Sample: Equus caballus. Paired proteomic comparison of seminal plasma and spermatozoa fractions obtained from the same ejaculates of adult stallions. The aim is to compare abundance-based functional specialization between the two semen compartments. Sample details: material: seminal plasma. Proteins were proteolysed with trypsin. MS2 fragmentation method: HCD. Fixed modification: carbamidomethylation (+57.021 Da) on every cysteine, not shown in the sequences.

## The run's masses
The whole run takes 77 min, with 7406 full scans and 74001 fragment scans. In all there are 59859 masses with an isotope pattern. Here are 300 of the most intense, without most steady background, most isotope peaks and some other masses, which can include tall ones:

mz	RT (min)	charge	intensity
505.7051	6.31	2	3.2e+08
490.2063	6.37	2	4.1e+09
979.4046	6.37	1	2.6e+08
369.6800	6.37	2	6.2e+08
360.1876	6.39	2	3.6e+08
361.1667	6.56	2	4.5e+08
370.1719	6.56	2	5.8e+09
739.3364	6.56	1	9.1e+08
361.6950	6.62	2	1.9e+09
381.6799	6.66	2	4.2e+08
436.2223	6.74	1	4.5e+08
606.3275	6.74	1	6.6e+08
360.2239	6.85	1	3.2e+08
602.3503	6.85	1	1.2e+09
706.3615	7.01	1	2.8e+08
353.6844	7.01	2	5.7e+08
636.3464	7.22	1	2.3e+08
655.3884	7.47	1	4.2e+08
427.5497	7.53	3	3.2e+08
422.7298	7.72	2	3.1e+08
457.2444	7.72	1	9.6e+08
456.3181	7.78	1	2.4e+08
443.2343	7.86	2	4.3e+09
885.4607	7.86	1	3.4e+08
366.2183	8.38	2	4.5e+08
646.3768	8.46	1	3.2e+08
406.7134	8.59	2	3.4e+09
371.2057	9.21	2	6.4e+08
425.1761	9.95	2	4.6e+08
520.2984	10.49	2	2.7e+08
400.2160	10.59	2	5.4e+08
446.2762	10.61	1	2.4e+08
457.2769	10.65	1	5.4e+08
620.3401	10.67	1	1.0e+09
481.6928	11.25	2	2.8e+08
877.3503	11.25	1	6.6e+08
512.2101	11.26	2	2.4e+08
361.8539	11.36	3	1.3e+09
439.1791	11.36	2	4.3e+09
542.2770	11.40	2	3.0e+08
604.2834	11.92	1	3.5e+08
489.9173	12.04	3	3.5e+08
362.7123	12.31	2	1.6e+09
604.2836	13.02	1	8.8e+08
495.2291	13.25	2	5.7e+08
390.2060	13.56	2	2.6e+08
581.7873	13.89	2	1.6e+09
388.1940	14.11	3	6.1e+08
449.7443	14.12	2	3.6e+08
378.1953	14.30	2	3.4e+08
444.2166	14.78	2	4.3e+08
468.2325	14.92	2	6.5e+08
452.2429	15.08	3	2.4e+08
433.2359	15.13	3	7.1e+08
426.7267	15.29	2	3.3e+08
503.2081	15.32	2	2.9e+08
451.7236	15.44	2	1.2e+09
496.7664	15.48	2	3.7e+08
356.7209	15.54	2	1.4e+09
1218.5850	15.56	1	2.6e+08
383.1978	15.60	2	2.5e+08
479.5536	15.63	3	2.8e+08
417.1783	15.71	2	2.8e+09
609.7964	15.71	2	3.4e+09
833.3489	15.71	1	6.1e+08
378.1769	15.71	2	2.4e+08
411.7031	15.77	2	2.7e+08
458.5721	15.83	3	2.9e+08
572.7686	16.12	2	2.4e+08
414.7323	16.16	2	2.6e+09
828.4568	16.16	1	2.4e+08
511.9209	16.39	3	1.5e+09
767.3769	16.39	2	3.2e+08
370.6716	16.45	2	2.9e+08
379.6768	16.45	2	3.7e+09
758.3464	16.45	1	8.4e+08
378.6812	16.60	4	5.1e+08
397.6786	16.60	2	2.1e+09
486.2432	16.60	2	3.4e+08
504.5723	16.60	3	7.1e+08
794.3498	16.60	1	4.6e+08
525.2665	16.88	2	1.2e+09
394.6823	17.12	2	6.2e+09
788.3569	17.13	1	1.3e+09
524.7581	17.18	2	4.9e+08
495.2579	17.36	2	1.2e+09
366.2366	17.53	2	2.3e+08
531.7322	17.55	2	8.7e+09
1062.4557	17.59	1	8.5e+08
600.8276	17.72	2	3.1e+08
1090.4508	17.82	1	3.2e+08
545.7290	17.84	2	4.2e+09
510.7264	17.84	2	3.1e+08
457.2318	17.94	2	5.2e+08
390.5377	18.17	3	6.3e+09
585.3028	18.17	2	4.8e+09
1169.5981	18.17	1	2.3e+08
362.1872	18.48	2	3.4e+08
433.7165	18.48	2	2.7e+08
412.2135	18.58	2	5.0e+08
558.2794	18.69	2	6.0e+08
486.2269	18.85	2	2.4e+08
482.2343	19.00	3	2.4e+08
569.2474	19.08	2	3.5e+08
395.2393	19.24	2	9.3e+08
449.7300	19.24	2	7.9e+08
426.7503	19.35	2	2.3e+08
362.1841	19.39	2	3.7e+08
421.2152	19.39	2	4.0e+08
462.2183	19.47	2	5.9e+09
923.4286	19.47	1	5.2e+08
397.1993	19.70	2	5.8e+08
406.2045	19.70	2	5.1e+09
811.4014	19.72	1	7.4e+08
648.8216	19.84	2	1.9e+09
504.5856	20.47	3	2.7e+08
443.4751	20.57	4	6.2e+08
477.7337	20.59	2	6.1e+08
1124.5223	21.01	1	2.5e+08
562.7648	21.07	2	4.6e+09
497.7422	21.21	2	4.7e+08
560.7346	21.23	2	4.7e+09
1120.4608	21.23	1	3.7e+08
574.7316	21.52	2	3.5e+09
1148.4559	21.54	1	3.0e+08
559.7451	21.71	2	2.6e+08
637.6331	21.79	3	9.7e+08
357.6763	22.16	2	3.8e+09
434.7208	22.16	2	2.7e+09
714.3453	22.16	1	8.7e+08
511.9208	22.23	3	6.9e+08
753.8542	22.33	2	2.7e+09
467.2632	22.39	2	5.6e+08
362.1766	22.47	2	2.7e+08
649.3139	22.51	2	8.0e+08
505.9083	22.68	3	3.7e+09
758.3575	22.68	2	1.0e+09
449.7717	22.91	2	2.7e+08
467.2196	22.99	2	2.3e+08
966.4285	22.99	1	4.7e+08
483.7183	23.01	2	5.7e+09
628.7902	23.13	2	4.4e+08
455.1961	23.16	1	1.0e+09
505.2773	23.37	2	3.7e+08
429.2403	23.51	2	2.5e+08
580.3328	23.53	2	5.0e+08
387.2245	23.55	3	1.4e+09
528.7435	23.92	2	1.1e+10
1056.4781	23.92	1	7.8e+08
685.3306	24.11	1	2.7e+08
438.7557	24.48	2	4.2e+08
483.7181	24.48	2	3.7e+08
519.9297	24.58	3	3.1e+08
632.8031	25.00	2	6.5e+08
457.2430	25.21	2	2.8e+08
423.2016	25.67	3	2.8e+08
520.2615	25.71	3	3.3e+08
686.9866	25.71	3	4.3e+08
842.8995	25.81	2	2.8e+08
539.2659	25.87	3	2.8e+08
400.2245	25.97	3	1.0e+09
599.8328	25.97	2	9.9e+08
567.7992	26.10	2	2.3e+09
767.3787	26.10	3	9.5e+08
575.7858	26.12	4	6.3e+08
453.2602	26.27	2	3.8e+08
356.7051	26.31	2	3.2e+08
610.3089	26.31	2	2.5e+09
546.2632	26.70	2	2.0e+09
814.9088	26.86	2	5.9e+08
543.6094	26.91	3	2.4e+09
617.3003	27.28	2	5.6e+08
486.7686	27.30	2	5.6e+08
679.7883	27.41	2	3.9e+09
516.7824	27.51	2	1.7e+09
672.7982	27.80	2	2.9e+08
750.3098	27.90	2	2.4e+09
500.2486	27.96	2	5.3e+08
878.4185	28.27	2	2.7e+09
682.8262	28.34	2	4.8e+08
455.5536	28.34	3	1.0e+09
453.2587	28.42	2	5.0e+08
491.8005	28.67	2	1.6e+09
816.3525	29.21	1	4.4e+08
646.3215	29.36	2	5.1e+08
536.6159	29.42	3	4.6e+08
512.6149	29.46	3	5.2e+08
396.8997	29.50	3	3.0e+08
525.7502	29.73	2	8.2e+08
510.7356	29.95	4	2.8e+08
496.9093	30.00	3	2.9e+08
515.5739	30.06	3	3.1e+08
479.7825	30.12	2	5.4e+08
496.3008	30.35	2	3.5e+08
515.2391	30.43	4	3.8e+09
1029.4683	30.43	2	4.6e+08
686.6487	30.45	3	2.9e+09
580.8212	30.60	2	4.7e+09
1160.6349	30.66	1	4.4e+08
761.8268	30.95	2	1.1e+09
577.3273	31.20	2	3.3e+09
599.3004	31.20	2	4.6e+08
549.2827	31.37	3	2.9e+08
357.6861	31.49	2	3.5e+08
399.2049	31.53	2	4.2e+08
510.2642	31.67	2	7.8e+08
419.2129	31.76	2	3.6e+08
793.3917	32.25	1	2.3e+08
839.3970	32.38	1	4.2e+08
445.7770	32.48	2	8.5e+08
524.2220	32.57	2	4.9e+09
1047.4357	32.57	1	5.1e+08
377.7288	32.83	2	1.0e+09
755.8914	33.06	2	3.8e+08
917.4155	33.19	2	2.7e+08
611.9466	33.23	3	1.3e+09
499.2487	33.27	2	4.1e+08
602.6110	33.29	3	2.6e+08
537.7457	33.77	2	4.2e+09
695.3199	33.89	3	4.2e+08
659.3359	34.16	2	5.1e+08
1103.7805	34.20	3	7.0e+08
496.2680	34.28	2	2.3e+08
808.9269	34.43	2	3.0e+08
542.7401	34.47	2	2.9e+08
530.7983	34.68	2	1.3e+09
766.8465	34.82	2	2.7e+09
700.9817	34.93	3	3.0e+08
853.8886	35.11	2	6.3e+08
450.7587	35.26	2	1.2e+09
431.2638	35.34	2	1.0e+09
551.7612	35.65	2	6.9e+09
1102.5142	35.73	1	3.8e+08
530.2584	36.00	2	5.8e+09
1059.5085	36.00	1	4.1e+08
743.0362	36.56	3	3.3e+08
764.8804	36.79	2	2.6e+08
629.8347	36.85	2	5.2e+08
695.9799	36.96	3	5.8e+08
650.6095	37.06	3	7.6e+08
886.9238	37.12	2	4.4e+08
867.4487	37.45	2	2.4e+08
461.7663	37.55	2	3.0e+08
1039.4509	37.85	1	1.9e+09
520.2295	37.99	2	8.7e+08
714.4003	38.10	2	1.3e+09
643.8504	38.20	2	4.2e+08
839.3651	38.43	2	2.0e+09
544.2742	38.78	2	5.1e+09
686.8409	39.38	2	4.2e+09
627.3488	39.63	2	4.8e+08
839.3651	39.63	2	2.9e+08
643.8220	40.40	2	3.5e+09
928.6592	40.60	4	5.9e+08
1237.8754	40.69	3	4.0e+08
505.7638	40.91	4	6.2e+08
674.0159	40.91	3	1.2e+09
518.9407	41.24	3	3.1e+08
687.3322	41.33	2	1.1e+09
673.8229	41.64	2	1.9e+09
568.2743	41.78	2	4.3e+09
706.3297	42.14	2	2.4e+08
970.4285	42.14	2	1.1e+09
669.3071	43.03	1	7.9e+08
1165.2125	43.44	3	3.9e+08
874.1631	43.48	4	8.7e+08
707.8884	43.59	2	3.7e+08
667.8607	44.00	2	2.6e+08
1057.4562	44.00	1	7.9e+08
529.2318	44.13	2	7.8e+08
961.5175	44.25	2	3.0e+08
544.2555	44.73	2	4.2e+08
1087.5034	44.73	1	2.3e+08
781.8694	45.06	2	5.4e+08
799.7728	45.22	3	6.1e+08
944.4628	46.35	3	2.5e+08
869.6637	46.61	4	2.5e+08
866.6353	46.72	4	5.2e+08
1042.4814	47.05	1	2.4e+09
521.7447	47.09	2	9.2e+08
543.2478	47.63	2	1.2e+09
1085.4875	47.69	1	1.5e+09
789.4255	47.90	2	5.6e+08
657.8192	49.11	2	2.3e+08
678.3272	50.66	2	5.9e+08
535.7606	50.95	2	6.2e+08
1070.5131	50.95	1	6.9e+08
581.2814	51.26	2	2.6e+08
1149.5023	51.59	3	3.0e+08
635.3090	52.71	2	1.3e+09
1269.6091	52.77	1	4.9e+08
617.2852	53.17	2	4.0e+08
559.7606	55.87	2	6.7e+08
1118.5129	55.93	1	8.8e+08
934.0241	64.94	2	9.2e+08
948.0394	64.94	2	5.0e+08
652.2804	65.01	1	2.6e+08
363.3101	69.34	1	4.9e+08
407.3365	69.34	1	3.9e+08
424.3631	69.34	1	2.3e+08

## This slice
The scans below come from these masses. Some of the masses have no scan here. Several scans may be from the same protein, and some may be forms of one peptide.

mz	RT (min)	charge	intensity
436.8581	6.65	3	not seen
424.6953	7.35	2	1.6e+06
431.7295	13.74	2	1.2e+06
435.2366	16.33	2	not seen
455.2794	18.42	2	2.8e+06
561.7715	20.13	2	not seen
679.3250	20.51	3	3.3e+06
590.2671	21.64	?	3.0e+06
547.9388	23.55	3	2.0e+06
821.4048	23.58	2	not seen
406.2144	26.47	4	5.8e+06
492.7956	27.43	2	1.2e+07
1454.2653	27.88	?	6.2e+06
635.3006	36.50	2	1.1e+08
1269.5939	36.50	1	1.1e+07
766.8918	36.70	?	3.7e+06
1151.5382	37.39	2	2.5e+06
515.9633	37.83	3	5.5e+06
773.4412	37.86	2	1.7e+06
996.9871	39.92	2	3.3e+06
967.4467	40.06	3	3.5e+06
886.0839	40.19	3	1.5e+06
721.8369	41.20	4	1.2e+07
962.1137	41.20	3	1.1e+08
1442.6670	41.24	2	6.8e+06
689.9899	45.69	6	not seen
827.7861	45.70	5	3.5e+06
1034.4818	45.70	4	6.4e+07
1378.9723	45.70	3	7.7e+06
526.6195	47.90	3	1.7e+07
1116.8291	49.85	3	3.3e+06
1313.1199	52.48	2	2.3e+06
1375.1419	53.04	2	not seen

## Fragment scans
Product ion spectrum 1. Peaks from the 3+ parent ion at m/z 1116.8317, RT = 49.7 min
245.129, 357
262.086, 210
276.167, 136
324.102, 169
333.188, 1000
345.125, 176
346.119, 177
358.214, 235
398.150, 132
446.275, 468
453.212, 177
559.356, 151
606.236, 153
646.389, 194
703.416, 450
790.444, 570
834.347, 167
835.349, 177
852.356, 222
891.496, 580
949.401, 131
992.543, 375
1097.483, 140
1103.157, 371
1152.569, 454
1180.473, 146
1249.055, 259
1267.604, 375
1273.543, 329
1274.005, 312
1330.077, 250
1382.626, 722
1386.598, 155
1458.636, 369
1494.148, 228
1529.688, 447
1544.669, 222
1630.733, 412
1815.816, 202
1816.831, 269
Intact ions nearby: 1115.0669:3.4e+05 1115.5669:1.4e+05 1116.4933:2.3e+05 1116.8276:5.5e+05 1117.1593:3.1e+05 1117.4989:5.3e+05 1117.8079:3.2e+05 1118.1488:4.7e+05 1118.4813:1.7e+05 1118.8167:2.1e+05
Fragment matches: nothing assigned
Rank 1: unidentified

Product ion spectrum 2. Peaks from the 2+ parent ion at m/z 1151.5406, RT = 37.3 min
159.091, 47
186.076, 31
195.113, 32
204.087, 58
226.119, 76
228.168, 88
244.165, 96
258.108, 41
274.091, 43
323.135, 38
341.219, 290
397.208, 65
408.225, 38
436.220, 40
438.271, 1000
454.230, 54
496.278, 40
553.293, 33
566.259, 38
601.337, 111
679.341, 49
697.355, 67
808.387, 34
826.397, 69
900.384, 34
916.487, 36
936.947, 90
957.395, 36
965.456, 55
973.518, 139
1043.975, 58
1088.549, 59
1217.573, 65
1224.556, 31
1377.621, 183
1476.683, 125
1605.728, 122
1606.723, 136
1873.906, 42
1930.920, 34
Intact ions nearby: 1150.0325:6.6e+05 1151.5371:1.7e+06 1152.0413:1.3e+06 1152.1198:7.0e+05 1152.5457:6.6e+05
Fragment matches:
mz,ion
244.165,y2
341.219,y3
438.271,y4
601.337,y5
916.487,y8
973.518,y9
1088.549,y10
1217.573,y11
1377.621,y12
1476.683,y13
1605.728,y14
936.947,y17++
965.456,y18++
697.355,b8
826.397,b9
226.119,b3-H2O
566.259,b7-H2O
679.341,b8-H2O
808.387,b9-H2O
195.113,int. PP
258.108,int. AEG
397.208,int. PGLE
496.278,int. PGLEV
1606.723,y14 13C
Rank 1: ATAEGPGLEVCEDGPAFYPPPK
Assignment confidence: very high, 99%
From: Ribonuclease T2 (RNASET2, F6XNT7)

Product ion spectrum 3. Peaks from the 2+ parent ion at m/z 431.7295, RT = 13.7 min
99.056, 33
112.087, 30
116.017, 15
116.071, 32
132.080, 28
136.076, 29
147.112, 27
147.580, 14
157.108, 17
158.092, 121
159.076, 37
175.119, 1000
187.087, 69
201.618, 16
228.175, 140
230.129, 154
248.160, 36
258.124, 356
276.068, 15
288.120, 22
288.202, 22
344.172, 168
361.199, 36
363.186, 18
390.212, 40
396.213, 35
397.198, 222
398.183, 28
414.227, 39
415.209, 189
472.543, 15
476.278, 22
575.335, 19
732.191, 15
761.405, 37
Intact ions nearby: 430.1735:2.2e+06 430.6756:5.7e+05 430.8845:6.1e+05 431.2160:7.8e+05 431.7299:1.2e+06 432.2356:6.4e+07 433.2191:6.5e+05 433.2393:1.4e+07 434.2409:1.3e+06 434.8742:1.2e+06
Fragment matches:
mz,ion
147.112,y1
248.160,y2
363.186,y3
476.278,y4
575.335,y5
761.405,y7
159.076,b2
288.120,b3
230.129,y4-NH3++
Rank 1: TGEVIDTK
Assignment confidence: high, 90%
From: FAM3 metabolism regulating signaling molecule C (LOC111771937, A0A9L0T3X5)

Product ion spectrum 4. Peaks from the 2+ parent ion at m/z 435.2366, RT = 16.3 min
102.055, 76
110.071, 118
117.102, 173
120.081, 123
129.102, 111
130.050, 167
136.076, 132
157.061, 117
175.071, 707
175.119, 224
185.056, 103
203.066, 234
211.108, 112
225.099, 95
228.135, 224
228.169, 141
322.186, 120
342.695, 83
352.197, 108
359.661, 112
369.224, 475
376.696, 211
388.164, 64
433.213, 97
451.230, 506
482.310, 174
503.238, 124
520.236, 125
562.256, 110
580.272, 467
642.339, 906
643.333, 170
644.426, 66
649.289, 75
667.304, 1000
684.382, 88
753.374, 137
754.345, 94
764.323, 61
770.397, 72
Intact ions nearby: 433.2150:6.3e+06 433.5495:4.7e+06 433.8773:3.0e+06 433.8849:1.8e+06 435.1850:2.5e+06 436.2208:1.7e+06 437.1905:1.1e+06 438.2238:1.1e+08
Fragment matches:
mz,ion
175.119,y1
369.224,y3
482.310,y4
642.339,y5
770.397,y6
228.135,b2
388.164,b3
352.197,y3-NH3
753.374,y6-NH3
211.108,b2-NH3
Rank 1: VQCLPPR
Assignment confidence: very high, 99%
From: Ribonuclease T2 (RNASET2, F6XNT7)

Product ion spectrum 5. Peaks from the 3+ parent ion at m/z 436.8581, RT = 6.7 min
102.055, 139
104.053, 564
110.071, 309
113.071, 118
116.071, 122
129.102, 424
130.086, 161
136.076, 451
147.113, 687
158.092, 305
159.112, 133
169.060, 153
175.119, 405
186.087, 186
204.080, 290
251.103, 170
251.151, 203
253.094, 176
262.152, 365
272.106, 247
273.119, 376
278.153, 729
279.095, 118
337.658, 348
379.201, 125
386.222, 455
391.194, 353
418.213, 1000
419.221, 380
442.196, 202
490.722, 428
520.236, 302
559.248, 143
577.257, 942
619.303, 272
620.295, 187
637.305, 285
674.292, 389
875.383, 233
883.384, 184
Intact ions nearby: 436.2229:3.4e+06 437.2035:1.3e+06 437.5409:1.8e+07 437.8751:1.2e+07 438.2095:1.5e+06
Fragment matches:
mz,ion
175.119,y1
883.384,y8
442.196,y8++
490.722,y9++
158.092,y1-NH3
204.080,a2
102.055,imm E
110.071,imm H
Rank 1: CAPPPAHCEGGR
Assignment confidence: high, 90%
From: Serine protease HTRA1 (HTRA1, A0A9L0RVJ3)
Probable co-eluting peptide: GQLHNSPGEESR, charge 3, m/z 437.54; its peaks: b2 186.087, y2 262.152, y3 391.194, y4 520.236, y5 577.257, b6 637.305, y8 875.383

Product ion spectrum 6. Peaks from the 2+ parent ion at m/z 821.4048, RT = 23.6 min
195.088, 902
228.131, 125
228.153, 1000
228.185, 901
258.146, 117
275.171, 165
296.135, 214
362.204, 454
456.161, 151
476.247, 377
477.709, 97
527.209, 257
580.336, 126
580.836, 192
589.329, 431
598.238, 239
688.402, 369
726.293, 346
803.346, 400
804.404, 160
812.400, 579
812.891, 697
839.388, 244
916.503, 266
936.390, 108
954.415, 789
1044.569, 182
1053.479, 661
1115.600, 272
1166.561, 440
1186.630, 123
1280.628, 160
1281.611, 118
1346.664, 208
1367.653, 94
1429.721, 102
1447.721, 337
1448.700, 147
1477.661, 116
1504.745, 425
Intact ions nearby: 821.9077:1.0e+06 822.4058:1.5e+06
Fragment matches:
mz,ion
275.171,y2
362.204,y3
476.247,y4
589.329,y5
688.402,y6
916.503,y8
1044.569,y9
1115.600,y10
1186.630,y11
1346.664,y12
1447.721,y13
1504.745,y14
195.088,b2
296.135,b3
456.161,b4
527.209,b5
598.238,b6
726.293,b7
839.388,b8
954.415,b9
477.709,b9++
1053.479,b10
1166.561,b11
1280.628,b12
1367.653,b13
258.146,y2-NH3
1429.721,y13-H2O
936.390,b9-H2O
1477.661,b14-H2O
812.400,precursor-H2O++
812.891,precursor-NH3++
Rank 1: HGTCAAQLDVLNSQK
Assignment confidence: very high, 99%
From: Ribonuclease T2 (RNASET2, F6XNT7)

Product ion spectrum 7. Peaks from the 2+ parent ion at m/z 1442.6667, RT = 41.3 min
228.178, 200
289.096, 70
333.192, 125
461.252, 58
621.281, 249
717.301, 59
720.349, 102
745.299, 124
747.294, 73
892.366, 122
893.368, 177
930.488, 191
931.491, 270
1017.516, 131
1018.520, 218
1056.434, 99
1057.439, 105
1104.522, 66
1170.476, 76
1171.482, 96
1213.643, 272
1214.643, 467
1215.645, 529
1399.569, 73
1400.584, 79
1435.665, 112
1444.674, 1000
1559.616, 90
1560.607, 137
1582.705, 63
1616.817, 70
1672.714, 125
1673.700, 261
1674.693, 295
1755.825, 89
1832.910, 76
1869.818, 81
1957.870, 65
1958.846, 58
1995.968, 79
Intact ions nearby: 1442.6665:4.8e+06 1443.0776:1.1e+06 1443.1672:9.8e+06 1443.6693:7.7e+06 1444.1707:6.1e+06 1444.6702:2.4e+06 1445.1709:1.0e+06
Fragment matches:
mz,ion
333.192,y2
461.252,y3
621.281,y4
720.349,y5
930.488,y7
1017.516,y8
1213.643,y10
745.299,b6
892.366,b7
717.301,a6
289.096,int. GAC
Rank 1: PMEYSHFYNTGACIPVSPLVCQWK
Assignment confidence: high, 90%
From: Metalloproteinase inhibitor 2 (A0A3Q2H3B8)

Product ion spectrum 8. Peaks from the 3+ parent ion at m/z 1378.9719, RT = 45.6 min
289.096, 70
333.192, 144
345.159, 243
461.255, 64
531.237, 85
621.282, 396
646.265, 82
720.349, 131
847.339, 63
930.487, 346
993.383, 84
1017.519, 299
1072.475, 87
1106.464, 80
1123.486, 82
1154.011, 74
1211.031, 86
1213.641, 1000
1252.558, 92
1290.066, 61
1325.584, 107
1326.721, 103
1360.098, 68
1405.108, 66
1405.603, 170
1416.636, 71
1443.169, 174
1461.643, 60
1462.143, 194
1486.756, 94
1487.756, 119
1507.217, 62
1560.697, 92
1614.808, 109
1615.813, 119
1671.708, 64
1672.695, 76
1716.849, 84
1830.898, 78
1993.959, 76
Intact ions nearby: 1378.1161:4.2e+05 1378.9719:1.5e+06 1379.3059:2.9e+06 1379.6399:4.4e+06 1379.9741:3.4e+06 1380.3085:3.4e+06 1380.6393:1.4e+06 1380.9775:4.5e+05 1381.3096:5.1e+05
Relative to scan 7, the neutral mass is about 1250.58 Da heavier. Shared peaks include scan 7's y2, y3, y4, y5, y7, y8 and y10.
Fragment matches:
mz,ion
333.192,y2
461.255,y3
621.282,y4
720.349,y5
930.487,y7
1017.519,y8
1213.641,y10
1326.721,y11
1486.756,y12
1614.808,y14
345.159,b3
531.237,b4
646.265,b5
847.339,b7
1123.486,b9
1405.108,b23++
1461.643,b24++
993.383,b8-NH3
1106.464,b9-NH3
289.096,int. CQ
1405.603,b23++ 13C
1462.143,b24++ 13C
1487.756,y12 13C
1615.813,y14 13C
Rank 1: ACLWDNSYLKPMEYSHFYNTGACIPVSPLVCQWK
Assignment confidence: high, 90%
From: Metalloproteinase inhibitor 2 (A0A3Q2H3B8)

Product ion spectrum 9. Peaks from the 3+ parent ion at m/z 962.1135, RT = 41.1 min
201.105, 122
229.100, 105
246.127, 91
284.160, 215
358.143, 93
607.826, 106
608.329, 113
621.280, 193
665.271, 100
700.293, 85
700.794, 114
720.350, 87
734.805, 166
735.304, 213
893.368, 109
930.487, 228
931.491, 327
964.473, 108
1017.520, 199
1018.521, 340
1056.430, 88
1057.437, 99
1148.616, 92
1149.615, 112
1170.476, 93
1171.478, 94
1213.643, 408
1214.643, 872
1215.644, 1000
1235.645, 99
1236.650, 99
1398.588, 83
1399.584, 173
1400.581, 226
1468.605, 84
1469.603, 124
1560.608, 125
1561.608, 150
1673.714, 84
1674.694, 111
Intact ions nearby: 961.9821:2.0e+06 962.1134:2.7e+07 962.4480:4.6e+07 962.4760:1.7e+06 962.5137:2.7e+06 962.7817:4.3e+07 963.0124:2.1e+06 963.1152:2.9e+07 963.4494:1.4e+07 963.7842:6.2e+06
Same neutral mass as scan 7, in a different charge state and at about the same time. Shared peaks include that scan's y4, y5, y7, y8 and y10.
Fragment matches:
mz,ion
621.280,y4
720.350,y5
930.487,y7
1017.520,y8
1213.643,y10
229.100,b2
358.143,b3
1398.588,b12
201.105,a2
284.160,int. PVS
Rank 1: PMEYSHFYNTGACIPVSPLVCQWK
Assignment confidence: high, 90%
From: Metalloproteinase inhibitor 2 (A0A3Q2H3B8)

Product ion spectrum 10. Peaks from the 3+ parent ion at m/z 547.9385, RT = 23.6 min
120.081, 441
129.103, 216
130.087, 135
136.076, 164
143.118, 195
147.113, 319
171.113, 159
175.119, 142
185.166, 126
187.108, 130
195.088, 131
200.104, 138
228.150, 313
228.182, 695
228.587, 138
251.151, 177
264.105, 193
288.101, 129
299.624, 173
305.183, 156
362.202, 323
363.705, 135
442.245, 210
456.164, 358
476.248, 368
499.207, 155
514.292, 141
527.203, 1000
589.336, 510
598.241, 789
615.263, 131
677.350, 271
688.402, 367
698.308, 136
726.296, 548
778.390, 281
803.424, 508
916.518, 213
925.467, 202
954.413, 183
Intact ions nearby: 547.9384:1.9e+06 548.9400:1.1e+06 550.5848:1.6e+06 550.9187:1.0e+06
The same neutral mass as scan 6, at another charge and at about the same time. The peaks in common include that scan's b6, b7, b9, y3, y4, y5, y6 and y8.
Fragment matches:
mz,ion
147.113,y1
362.202,y3
476.248,y4
589.336,y5
688.402,y6
803.424,y7
916.518,y8
195.088,b2
456.164,b4
228.587,b4++
527.203,b5
264.105,b5++
598.241,b6
299.624,b6++
726.296,b7
954.413,b9
129.103,y1-H2O
130.087,y1-NH3
499.207,a5
698.308,a7
200.104,int. AQ
Rank 1: HGTCAAQLDVLNSQK
Assignment confidence: very high, 99%
From: Ribonuclease T2 (RNASET2, F6XNT7)

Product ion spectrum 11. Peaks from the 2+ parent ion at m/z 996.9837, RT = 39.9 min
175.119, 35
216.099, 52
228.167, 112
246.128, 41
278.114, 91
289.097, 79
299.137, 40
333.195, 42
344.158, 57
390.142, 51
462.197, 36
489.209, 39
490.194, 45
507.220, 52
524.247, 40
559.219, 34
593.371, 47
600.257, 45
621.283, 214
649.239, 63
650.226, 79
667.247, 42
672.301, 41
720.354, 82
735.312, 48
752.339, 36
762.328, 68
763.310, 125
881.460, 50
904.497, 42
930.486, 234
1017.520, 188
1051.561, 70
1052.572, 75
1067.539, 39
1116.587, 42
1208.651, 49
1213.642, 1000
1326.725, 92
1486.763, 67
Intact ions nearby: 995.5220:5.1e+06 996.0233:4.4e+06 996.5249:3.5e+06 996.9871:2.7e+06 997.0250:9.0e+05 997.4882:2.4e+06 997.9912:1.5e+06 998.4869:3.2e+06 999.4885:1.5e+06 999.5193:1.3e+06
Against scan 9, this peptide measures about 891.37 Da lighter. Shared peaks include that scan's y4, y5, y7, y8 and y10. Shifted by that mass: scan 9's b12 to 507.220 (b5 here).
Fragment matches:
mz,ion
333.195,y2
621.283,y4
720.354,y5
930.486,y7
1017.520,y8
1116.587,y9
1213.642,y10
1326.725,y11
1486.763,y12
278.114,b2
507.220,b5
667.247,b6
489.209,b5-H2O
490.194,b5-NH3
649.239,b6-H2O
650.226,b6-NH3
762.328,b7-H2O
763.310,b7-NH3
216.099,int. NT
289.097,int. CQ
344.158,int. NTGA
390.142,int. TGAC
593.371,int. PVSPLV
Rank 1: YNTGACIPVSPLVCQWK
Assignment confidence: very high, 99%
From: Metalloproteinase inhibitor 2 (A0A3Q2H3B8)

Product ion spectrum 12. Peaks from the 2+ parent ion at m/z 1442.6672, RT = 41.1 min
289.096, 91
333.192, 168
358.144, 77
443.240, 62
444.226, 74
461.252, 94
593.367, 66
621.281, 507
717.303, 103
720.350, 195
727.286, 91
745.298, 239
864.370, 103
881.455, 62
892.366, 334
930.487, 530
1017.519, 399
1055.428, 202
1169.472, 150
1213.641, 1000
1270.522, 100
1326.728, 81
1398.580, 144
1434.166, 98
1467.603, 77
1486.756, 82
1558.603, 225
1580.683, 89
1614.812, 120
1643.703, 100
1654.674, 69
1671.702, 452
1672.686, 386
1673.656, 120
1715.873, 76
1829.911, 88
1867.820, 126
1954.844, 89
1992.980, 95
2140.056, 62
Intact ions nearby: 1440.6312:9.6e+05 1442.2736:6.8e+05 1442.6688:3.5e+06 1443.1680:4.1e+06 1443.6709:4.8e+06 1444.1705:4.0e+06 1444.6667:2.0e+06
The same precursor as scan 7 and at about the same time. Recurring here: scan 7's b7, y2, y3, y4, y5, y7, y8 and y10.
Fragment matches:
mz,ion
333.192,y2
461.252,y3
621.281,y4
720.350,y5
930.487,y7
1017.519,y8
1213.641,y10
1326.728,y11
1486.756,y12
1614.812,y14
1715.873,y15
1829.911,y16
1992.980,y17
358.144,b3
745.298,b6
892.366,b7
1055.428,b8
1169.472,b9
1270.522,b10
1398.580,b12
1558.603,b13
1671.702,b14
1867.820,b16
1954.844,b17
443.240,y3-H2O
444.226,y3-NH3
727.286,b6-H2O
1654.674,b14-NH3
717.303,a6
864.370,a7
1643.703,a14
1434.166,precursor-NH3++
289.096,int. CQ
593.367,int. PVSPLV
Rank 1: PMEYSHFYNTGACIPVSPLVCQWK
Assignment confidence: very high, 99%
From: Metalloproteinase inhibitor 2 (A0A3Q2H3B8)

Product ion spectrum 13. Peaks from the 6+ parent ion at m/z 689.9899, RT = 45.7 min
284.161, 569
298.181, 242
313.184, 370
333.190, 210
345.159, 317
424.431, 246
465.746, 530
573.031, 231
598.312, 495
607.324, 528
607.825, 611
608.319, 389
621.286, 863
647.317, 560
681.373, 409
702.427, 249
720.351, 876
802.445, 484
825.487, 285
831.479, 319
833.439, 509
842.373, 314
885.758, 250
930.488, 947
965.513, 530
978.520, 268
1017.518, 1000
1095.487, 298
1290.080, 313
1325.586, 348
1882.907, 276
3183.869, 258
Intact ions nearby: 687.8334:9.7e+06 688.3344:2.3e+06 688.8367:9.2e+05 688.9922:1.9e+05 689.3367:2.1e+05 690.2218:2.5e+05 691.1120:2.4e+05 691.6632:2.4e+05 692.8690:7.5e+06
The same neutral mass as scan 8, in a different charge state and at about the same time. The peaks in common include scan 8's b3, y2, y4, y5, y7 and y8.
Fragment matches:
mz,ion
333.190,y2
621.286,y4
720.351,y5
833.439,y6
930.488,y7
465.746,y7++
1017.518,y8
607.324,y10++
345.159,b3
598.312,y10-H2O++
284.161,int. PVS
607.825,y10++ 13C
Rank 1: ACLWDNSYLKPMEYSHFYNTGACIPVSPLVCQWK
Assignment confidence: low, 60%
Close rivals: anything else, low, 40%
From: Metalloproteinase inhibitor 2 (A0A3Q2H3B8), if the peptide is right

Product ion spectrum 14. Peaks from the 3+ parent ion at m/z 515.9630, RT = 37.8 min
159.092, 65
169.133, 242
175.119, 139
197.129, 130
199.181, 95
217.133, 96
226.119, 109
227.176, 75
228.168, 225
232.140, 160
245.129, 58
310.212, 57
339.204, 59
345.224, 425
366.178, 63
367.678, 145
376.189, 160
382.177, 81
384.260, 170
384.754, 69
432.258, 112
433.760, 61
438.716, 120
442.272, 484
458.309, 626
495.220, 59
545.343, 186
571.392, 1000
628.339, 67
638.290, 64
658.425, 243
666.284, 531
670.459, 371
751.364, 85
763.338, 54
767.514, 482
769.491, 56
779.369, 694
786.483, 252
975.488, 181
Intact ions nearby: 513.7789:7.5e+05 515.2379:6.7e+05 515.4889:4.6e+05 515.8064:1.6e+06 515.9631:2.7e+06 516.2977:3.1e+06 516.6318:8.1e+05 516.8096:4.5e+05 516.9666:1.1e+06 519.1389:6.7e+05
Fragment matches:
mz,ion
175.119,y1
232.140,y2
345.224,y3
458.309,y4
571.392,y5
670.459,y6
767.514,y7
384.260,y7++
366.178,b3
495.220,b4
666.284,b6
779.369,b7
438.716,b8++
975.488,b9
638.290,a6
169.133,int. PV-CO
197.129,int. PV
199.181,int. LL-CO
227.176,int. LL
310.212,int. LPV
Rank 1: IDHEGNLPVLLLGR
Assignment confidence: very high, 99%
From: Serine protease HTRA1 (HTRA1, A0A9L0RVJ3)
Probable co-eluting peptide: FPQLLSGIR, charge 2, m/z 515.81; its peaks: b2 245.129, y4 432.258, y5 545.343, y6 658.425, y7 786.483

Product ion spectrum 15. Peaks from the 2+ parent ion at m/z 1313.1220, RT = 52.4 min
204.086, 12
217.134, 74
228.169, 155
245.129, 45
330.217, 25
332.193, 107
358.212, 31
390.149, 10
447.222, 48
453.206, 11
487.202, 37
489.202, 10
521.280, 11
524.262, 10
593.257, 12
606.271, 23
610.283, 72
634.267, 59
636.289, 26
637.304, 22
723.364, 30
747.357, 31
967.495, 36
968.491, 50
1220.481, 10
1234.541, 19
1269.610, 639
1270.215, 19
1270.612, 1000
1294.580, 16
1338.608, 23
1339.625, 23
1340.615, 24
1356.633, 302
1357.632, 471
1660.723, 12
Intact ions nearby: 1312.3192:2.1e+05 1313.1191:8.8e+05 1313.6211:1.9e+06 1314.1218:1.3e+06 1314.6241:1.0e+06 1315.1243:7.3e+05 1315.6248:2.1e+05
Fragment matches: nothing assigned
Rank 1: no peptide assigned

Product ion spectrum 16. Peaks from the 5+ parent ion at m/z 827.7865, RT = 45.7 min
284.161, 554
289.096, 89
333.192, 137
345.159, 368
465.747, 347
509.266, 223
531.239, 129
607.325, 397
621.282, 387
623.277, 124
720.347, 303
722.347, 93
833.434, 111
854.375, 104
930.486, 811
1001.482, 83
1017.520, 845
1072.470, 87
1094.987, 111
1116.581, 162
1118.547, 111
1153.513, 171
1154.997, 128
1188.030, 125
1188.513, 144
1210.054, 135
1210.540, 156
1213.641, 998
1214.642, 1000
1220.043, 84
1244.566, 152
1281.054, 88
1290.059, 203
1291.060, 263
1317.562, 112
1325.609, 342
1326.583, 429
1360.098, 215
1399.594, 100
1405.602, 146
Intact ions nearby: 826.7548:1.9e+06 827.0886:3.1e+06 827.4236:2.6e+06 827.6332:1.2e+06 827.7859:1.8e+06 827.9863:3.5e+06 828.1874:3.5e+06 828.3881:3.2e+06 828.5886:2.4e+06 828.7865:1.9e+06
Same neutral mass as scan 8, at another charge and at about the same time. Recurring here: scan 8's b3, b4, y2, y4, y5, y7, y8 and y10.
Fragment matches:
mz,ion
333.192,y2
621.282,y4
720.347,y5
833.434,y6
930.486,y7
465.747,y7++
1017.520,y8
509.266,y8++
1116.581,y9
1213.641,y10
607.325,y10++
345.159,b3
531.239,b4
1153.513,b18++
1281.054,b21-NH3++
284.161,int. PVS
289.096,int. CQ
1214.642,y10 13C
Rank 1: ACLWDNSYLKPMEYSHFYNTGACIPVSPLVCQWK
Assignment confidence: high, 90%
From: Metalloproteinase inhibitor 2 (A0A3Q2H3B8)

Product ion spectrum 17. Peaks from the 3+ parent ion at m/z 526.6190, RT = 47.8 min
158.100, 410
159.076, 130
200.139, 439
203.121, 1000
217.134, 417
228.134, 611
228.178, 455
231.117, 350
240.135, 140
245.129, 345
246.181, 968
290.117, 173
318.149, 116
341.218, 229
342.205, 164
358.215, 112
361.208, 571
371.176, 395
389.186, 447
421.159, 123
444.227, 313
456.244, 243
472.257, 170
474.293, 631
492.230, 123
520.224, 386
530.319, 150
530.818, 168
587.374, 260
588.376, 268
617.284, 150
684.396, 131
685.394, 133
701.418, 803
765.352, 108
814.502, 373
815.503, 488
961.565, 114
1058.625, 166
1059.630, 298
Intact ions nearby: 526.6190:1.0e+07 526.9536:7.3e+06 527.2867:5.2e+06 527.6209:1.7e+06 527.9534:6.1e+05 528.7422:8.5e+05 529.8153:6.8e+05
Fragment matches: nothing assigned
Rank 1: not identified

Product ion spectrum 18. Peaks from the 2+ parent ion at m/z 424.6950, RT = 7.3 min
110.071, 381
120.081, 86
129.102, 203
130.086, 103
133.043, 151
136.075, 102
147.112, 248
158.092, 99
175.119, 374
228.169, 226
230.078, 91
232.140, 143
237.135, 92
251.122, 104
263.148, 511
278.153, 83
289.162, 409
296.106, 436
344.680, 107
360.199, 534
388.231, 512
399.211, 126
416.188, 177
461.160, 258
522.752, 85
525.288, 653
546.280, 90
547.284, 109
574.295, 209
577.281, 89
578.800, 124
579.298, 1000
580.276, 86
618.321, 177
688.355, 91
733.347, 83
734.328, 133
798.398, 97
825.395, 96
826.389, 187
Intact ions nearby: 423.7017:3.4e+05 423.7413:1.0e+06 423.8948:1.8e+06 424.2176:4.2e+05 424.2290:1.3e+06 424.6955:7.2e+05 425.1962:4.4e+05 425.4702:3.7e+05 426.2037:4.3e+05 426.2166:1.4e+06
Fragment matches:
mz,ion
175.119,y1
232.140,y2
289.162,y3
388.231,y4
525.288,y5
263.148,y5++
688.355,y6
344.680,y6++
461.160,b3
158.092,y1-NH3
133.043,a1
296.106,a2
237.135,int. HV
110.071,imm H
136.075,imm Y
Rank 1: CYHVGGR
Assignment confidence: very high, 99%
From: Beta-defensin (LOC106782660, A0A3Q2IC37)

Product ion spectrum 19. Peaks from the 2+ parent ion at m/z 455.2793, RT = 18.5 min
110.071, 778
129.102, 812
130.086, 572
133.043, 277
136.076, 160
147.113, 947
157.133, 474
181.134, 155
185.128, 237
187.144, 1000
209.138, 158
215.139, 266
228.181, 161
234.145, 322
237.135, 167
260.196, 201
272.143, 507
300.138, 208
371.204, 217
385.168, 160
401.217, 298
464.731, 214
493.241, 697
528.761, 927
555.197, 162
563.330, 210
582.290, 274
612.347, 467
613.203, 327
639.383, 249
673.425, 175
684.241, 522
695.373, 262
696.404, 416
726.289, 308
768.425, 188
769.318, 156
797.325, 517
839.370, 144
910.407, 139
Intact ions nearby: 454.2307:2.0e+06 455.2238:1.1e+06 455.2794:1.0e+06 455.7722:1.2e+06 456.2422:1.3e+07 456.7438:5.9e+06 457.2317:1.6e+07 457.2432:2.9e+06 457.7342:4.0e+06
Fragment matches:
mz,ion
147.113,y1
234.145,y2
673.425,y6
237.135,b2
563.330,b5
129.102,y1-H2O
130.086,y1-NH3
215.139,y4-NH3++
209.138,a2
110.071,imm H
Rank 1: HVLNVLSK
Assignment confidence: very high, 99%
From: Glutathione synthetase (GSS, A0A9L0TCI5)

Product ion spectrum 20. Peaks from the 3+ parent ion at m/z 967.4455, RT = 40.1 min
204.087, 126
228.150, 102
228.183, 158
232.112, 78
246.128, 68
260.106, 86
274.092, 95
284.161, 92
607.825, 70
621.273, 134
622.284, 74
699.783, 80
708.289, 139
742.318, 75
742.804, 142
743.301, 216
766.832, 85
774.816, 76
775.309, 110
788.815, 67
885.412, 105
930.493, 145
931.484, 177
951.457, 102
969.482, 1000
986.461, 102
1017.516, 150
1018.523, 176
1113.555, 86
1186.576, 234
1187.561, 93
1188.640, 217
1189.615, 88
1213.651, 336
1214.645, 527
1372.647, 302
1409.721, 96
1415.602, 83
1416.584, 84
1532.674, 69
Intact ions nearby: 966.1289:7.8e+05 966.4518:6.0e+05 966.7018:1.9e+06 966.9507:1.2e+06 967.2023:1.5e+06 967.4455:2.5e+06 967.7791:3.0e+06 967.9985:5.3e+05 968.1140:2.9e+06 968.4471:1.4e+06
Relative to scan 12, this peptide measures about 15.99 Da heavier. The peaks in common include scan 12's y4, y7, y8 and y10.
Fragment matches:
mz,ion
621.273,y4
930.493,y7
1017.516,y8
1213.651,y10
1018.523,y8 13C
Rank 1: PM(ox)EYSHFYNTGACIPVSPLVCQWK
Assignment confidence: low, 50%
Close rivals: PMEYSH(ox)FYNTGACIPVSPLVCQWK, very low, 5%; anything else, low, 45%
Too few site-determining ions to place the modification firmly.
From: Metalloproteinase inhibitor 2 (A0A3Q2H3B8), if the peptide is right

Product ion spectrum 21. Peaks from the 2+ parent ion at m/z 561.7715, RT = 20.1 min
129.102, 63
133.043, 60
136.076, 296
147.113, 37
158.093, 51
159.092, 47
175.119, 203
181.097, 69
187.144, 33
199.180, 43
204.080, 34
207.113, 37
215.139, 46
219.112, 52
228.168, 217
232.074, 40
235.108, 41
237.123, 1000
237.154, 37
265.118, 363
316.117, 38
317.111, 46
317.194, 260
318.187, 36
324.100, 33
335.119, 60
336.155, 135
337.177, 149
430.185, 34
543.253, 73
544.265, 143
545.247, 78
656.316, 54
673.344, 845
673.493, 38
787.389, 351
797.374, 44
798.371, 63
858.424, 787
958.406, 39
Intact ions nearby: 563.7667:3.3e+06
Fragment matches:
mz,ion
175.119,y1
673.344,y5
337.177,y5++
787.389,y6
858.424,y7
265.118,b2
336.155,b3
158.093,y1-NH3
656.316,y5-NH3
237.123,a2
207.113,int. YA-CO
235.108,int. YA
133.043,imm C(cam)
136.076,imm Y
Rank 1: TYANPCQLR
Assignment confidence: very high, 99%
From: Serine protease HTRA1 (HTRA1, A0A9L0RVJ3)

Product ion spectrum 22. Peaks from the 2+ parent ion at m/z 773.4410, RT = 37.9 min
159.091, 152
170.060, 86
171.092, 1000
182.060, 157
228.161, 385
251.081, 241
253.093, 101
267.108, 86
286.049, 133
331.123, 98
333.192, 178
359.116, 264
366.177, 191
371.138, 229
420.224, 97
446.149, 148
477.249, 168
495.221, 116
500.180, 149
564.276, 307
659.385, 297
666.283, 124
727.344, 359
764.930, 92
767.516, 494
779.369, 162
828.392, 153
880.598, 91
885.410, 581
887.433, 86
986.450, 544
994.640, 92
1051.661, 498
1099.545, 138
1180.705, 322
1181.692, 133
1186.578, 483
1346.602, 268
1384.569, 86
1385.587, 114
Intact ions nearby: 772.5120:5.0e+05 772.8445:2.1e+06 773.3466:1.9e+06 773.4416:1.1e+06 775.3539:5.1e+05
The same neutral mass as scan 14, in a different charge state and at about the same time. The peaks in common include that scan's b3, b4, b6, b7 and y7.
Fragment matches:
mz,ion
767.516,y7
880.598,y8
994.640,y9
1051.661,y10
1180.705,y11
659.385,y12++
366.177,b3
495.221,b4
666.283,b6
779.369,b7
764.930,precursor-NH3++
Rank 1: IDHEGNLPVLLLGR
Assignment confidence: high, 90%
From: Serine protease HTRA1 (HTRA1, A0A9L0RVJ3)

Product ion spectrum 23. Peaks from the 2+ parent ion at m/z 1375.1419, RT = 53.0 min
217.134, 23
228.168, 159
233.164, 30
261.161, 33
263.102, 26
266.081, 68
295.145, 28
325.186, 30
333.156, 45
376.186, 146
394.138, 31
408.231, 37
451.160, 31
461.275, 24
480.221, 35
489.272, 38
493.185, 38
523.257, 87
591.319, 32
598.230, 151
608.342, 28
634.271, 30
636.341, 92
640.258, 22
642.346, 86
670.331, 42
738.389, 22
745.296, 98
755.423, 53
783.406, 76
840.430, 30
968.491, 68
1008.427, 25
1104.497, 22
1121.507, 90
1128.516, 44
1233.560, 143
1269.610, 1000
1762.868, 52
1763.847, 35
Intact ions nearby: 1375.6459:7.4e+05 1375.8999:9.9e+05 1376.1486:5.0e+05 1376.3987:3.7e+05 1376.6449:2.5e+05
Fragment matches: nothing assigned
Rank 1: unidentified

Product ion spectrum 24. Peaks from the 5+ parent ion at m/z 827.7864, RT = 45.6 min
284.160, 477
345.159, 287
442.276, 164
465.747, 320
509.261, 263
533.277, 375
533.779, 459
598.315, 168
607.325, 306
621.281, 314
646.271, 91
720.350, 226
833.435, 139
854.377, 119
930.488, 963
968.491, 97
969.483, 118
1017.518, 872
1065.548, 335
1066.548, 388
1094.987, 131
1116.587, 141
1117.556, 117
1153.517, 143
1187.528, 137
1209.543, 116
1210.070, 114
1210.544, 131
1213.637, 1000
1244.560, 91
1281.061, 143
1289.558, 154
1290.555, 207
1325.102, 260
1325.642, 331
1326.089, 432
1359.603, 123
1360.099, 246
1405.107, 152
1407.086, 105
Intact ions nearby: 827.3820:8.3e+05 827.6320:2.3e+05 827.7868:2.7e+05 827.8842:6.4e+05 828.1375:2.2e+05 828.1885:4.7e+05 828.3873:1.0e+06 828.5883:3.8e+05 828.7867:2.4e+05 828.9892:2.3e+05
Same precursor as scan 16 and at about the same time. Recurring here: scan 16's y6, y7, y7++, y8, y8++, y9, y10 and y10++.
Fragment matches:
mz,ion
621.281,y4
720.350,y5
833.435,y6
930.488,y7
465.747,y7++
1017.518,y8
509.261,y8++
1116.587,y9
1213.637,y10
607.325,y10++
345.159,b3
646.271,b5
1153.517,b18++
1210.544,b19++
1289.558,b21++
1405.107,b23++
598.315,y10-H2O++
1281.061,b21-NH3++
284.160,int. PVS
Rank 1: ACLWDNSYLKPMEYSHFYNTGACIPVSPLVCQWK
Assignment confidence: high, 90%
From: Metalloproteinase inhibitor 2 (A0A3Q2H3B8)

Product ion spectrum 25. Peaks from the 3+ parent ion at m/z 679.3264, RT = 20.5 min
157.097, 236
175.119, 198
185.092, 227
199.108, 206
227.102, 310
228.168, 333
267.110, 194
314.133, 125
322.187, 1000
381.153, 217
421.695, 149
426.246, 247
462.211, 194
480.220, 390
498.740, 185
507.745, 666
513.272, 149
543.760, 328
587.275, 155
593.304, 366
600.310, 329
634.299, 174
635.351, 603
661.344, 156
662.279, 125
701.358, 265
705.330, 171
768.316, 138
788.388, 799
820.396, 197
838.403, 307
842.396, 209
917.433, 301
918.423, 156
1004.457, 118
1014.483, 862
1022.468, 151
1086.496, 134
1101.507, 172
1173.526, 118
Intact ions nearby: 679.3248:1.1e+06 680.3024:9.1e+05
Fragment matches:
mz,ion
175.119,y1
426.246,y4
513.272,y5
600.310,y6
701.358,y7
788.388,y8
917.433,y9
1014.483,y10
507.745,y10++
1101.507,y11
267.110,b2
381.153,b3
480.220,b4
593.304,b5
838.403,b8
498.740,y10-H2O++
634.299,y13-H2O++
462.211,b4-H2O
820.396,b8-H2O
918.423,b9-NH3
157.097,int. SP-CO
185.092,int. SP
199.108,int. PE-CO
227.102,int. PE
314.133,int. SPE
Rank 1: EHNVITGSPSPESTSSPGPR
Assignment confidence: very high, 99%
From: Pyruvate kinase (PKM, A0A5F5PZ03)

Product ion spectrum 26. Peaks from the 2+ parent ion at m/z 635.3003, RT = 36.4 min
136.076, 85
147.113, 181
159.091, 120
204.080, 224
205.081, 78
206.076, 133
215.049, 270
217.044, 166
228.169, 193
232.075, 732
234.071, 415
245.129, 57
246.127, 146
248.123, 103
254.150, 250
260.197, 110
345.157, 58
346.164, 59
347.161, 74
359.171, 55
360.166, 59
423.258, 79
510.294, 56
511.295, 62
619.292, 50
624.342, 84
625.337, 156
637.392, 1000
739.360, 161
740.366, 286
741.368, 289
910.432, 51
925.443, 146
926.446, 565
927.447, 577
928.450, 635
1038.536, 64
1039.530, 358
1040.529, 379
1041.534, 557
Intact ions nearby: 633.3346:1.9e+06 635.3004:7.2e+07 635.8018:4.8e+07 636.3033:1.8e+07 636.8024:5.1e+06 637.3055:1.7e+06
Fragment matches:
mz,ion
147.113,y1
260.197,y2
423.258,y3
510.294,y4
624.342,y5
739.360,y6
925.443,y7
1038.536,y8
232.075,b2
345.157,b3
204.080,a2
136.076,imm Y
159.091,imm W
205.081,a2 13C
Rank 1: ACLWDNSYLK
Assignment confidence: very high, 99%
From: Metalloproteinase inhibitor 2 (A0A3Q2H3B8)

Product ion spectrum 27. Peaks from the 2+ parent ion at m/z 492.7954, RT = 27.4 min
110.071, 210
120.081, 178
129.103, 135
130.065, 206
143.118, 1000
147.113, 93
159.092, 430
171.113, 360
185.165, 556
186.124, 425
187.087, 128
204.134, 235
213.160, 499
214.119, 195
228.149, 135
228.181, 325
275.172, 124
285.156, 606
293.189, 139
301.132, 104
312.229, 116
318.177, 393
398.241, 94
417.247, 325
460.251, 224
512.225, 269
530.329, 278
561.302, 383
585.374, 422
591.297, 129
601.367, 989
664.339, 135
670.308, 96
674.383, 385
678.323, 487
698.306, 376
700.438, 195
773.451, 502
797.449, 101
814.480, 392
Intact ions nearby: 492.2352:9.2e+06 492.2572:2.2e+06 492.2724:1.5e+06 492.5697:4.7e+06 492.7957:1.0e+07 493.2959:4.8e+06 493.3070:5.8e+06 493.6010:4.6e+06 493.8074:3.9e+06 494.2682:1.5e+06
Fragment matches:
mz,ion
147.113,y1
204.134,y2
318.177,y3
417.247,y4
530.329,y5
601.367,y6
700.438,y7
814.480,y8
171.113,b2
285.156,b3
129.103,y1-H2O
186.124,y2-H2O
797.449,y8-NH3
143.118,a2
185.165,int. LV-CO
213.160,int. LV
214.119,int. NV
398.241,int. INVA
Rank 1: GINVALVNGK
Assignment confidence: very high, 99%
From: FAM3 metabolism regulating signaling molecule C (LOC111771937, A0A9L0T3X5)
Probable co-eluting peptide: HYGPGWVSMANAGK, charge 3, m/z 492.23; its peaks: y3 275.172, b2 301.132, y5 460.251, b5 512.225, y7 678.323, b6 698.306

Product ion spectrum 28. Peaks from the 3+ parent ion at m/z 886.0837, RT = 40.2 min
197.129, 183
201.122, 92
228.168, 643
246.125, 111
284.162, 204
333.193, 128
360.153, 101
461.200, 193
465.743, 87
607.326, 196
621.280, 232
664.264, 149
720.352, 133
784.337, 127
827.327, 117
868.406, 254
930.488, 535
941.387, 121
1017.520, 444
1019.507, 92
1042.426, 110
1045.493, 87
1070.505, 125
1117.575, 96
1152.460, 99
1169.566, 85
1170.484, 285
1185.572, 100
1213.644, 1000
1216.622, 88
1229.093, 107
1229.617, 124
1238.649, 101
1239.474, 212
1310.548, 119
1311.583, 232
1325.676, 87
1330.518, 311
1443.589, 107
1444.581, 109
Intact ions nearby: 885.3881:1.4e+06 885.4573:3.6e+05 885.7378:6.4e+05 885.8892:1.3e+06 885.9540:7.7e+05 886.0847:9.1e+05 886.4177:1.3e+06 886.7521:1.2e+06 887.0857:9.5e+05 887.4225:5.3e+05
Against scan 9, the neutral mass is about 228.09 Da lighter. The peaks in common include that scan's y4, y5, y7, y8 and y10. Shifted by that mass: that scan's b12 to 1170.484 (b10 here).
Fragment matches:
mz,ion
333.193,y2
621.280,y4
720.352,y5
930.488,y7
465.743,y7++
1017.520,y8
1213.644,y10
607.326,y10++
1070.505,y18++
664.264,b5
827.327,b6
941.387,b7
1042.426,b8
1170.484,b10
1330.518,b11
1443.589,b12
1152.460,b10-H2O
197.129,int. PV
284.162,int. PVS
1444.581,b12 13C
Rank 1: EYSHFYNTGACIPVSPLVCQWK
Assignment confidence: very high, 99%
From: Metalloproteinase inhibitor 2 (A0A3Q2H3B8)

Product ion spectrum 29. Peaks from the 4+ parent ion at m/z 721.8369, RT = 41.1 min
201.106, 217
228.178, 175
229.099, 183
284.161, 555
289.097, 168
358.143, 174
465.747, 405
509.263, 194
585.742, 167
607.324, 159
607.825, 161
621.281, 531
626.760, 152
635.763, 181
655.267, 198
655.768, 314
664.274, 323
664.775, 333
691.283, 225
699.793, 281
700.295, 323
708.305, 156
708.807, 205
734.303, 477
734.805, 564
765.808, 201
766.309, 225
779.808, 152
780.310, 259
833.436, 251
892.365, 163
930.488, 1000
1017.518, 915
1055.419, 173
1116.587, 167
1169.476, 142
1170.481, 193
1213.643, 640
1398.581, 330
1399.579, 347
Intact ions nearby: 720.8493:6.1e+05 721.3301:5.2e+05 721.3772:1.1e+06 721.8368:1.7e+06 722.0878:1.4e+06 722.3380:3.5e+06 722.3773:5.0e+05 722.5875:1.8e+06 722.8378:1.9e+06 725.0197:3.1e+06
Same neutral mass as scan 9, at another charge and at about the same time. The peaks in common include that scan's b2, b3, b12, y4, y7, y8 and y10.
Fragment matches:
mz,ion
621.281,y4
833.436,y6
930.488,y7
465.747,y7++
1017.518,y8
509.263,y8++
1116.587,y9
1213.643,y10
607.324,y10++
229.099,b2
358.143,b3
892.365,b7
1169.476,b9
635.763,b10++
664.274,b11++
1398.581,b12
699.793,b12++
779.808,b13++
626.760,b10-H2O++
655.267,b11-H2O++
655.768,b11-NH3++
691.283,b12-NH3++
201.106,a2
284.161,int. PVS
289.097,int. CQ
607.825,y10++ 13C
664.775,b11++ 13C
700.295,b12++ 13C
780.310,b13++ 13C
1170.481,b9 13C
1399.579,b12 13C
Rank 1: PMEYSHFYNTGACIPVSPLVCQWK
Assignment confidence: very high, 99%
From: Metalloproteinase inhibitor 2 (A0A3Q2H3B8)

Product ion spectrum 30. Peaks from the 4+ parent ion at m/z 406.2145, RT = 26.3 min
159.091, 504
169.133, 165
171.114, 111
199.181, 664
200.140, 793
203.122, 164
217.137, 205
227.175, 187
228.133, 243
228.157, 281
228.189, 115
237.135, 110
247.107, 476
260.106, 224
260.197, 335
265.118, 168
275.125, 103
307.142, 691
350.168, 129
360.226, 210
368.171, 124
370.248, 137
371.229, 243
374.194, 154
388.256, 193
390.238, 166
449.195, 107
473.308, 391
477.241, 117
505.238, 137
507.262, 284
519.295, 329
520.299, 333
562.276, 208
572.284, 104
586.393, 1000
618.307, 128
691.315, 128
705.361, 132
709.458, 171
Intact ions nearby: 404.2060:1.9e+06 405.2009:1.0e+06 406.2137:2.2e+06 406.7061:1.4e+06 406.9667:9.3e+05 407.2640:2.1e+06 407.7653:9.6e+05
Fragment matches:
mz,ion
307.142,y2
507.262,y4
705.361,y6
227.175,b2
199.181,a2
374.194,int. VHH
505.238,int. MVHH
159.091,imm W
Rank 1: LIMVHHWPTTVCK
Assignment confidence: high, 90%
From: Ribonuclease T2 (RNASET2, F6XNT7)

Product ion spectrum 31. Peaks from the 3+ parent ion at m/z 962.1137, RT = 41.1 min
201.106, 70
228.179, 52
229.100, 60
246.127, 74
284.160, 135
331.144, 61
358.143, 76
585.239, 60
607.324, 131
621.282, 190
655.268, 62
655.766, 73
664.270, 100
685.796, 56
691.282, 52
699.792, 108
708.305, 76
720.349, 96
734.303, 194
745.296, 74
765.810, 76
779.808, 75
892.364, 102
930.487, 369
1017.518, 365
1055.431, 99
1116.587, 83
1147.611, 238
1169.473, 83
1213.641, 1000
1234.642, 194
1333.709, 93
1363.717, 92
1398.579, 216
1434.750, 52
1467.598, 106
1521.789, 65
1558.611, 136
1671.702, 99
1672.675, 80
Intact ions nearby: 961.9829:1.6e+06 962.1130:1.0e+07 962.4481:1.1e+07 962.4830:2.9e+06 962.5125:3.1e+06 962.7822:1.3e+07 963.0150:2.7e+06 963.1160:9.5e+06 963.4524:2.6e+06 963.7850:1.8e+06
The same neutral mass as scan 7, at another charge and at about the same time. The peaks in common include scan 7's b6, b7, y4, y5, y7, y8 and y10.
Fragment matches:
mz,ion
621.282,y4
720.349,y5
930.487,y7
1017.518,y8
1116.587,y9
1213.641,y10
607.324,y10++
229.100,b2
358.143,b3
745.296,b6
892.364,b7
1055.431,b8
1169.473,b9
585.239,b9++
664.270,b11++
1398.579,b12
699.792,b12++
1558.611,b13
779.808,b13++
1671.702,b14
655.268,b11-H2O++
655.766,b11-NH3++
691.282,b12-NH3++
201.106,a2
284.160,int. PVS
Rank 1: PMEYSHFYNTGACIPVSPLVCQWK
Assignment confidence: very high, 99%
From: Metalloproteinase inhibitor 2 (A0A3Q2H3B8)

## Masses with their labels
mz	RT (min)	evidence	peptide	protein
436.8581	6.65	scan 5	CAPPPAHCEGGR	HTRA1
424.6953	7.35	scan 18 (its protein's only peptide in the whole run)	CYHVGGR	Beta-defensin (A0A3Q2IC37) (rests on one peptide)
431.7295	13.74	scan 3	TGEVIDTK	FAM3 metabolism regulating signaling molecule C (A0A9L0T3X5)
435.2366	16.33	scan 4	VQCLPPR	RNASET2
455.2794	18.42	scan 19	HVLNVLSK	GSS
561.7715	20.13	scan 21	TYANPCQLR	HTRA1
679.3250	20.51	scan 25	EHNVITGSPSPESTSSPGPR	PKM
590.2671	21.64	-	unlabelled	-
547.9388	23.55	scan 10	HGTCAAQLDVLNSQK	RNASET2
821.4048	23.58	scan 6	HGTCAAQLDVLNSQK	RNASET2
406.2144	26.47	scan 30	LIMVHHWPTTVCK	RNASET2
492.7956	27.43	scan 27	GINVALVNGK	FAM3 metabolism regulating signaling molecule C (A0A9L0T3X5)
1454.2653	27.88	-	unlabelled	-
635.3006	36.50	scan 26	ACLWDNSYLK	Metalloproteinase inhibitor 2 (A0A3Q2H3B8)
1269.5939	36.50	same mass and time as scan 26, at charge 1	ACLWDNSYLK	Metalloproteinase inhibitor 2 (A0A3Q2H3B8)
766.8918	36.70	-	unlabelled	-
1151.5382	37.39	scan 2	ATAEGPGLEVCEDGPAFYPPPK	RNASET2
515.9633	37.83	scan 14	IDHEGNLPVLLLGR	HTRA1
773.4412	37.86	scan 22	IDHEGNLPVLLLGR	HTRA1
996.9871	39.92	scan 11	YNTGACIPVSPLVCQWK	Metalloproteinase inhibitor 2 (A0A3Q2H3B8)
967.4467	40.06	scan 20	PM(ox)EYSHFYNTGACIPVSPLVCQWK (uncertain)	Metalloproteinase inhibitor 2 (A0A3Q2H3B8), if the peptide is right
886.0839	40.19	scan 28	EYSHFYNTGACIPVSPLVCQWK	Metalloproteinase inhibitor 2 (A0A3Q2H3B8)
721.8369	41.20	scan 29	PMEYSHFYNTGACIPVSPLVCQWK	Metalloproteinase inhibitor 2 (A0A3Q2H3B8)
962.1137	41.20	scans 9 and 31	PMEYSHFYNTGACIPVSPLVCQWK	Metalloproteinase inhibitor 2 (A0A3Q2H3B8)
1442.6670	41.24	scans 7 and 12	PMEYSHFYNTGACIPVSPLVCQWK	Metalloproteinase inhibitor 2 (A0A3Q2H3B8)
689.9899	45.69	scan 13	ACLWDNSYLKPMEYSHFYNTGACIPVSPLVCQWK (uncertain)	Metalloproteinase inhibitor 2 (A0A3Q2H3B8), if the peptide is right
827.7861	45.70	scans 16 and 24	ACLWDNSYLKPMEYSHFYNTGACIPVSPLVCQWK	Metalloproteinase inhibitor 2 (A0A3Q2H3B8)
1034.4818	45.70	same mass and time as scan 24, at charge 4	ACLWDNSYLKPMEYSHFYNTGACIPVSPLVCQWK	Metalloproteinase inhibitor 2 (A0A3Q2H3B8)
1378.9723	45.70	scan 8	ACLWDNSYLKPMEYSHFYNTGACIPVSPLVCQWK	Metalloproteinase inhibitor 2 (A0A3Q2H3B8)
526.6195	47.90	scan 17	unlabelled	-
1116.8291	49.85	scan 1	unlabelled	-
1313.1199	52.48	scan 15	unlabelled	-
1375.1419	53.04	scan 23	unlabelled	-

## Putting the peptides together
- Scans 2, 4, 6, 10 and 30: 4 peptides of Ribonuclease T2 (RNASET2, F6XNT7). These scans cover residues 38-50, 76-90, 140-146 and 189-210 of its 214 residues.
- Scans 3 and 27: 2 peptides of FAM3 metabolism regulating signaling molecule C (LOC111771937, A0A9L0T3X5). These scans cover residues 93-110 of its 217 residues.
- Scans 5, 14, 21 and 22: 3 peptides of Serine protease HTRA1 (HTRA1, A0A9L0RVJ3). These scans cover residues 88-99, 167-175 and 298-311 of its 522 residues.
- Scans 7, 8, 9, 11, 12, 16, 24, 26, 28, 29 and 31: 5 peptides of Metalloproteinase inhibitor 2 (A0A3Q2H3B8). These scans cover residues 158-191 of its 197 residues. Scans 13 and 20 may belong here too.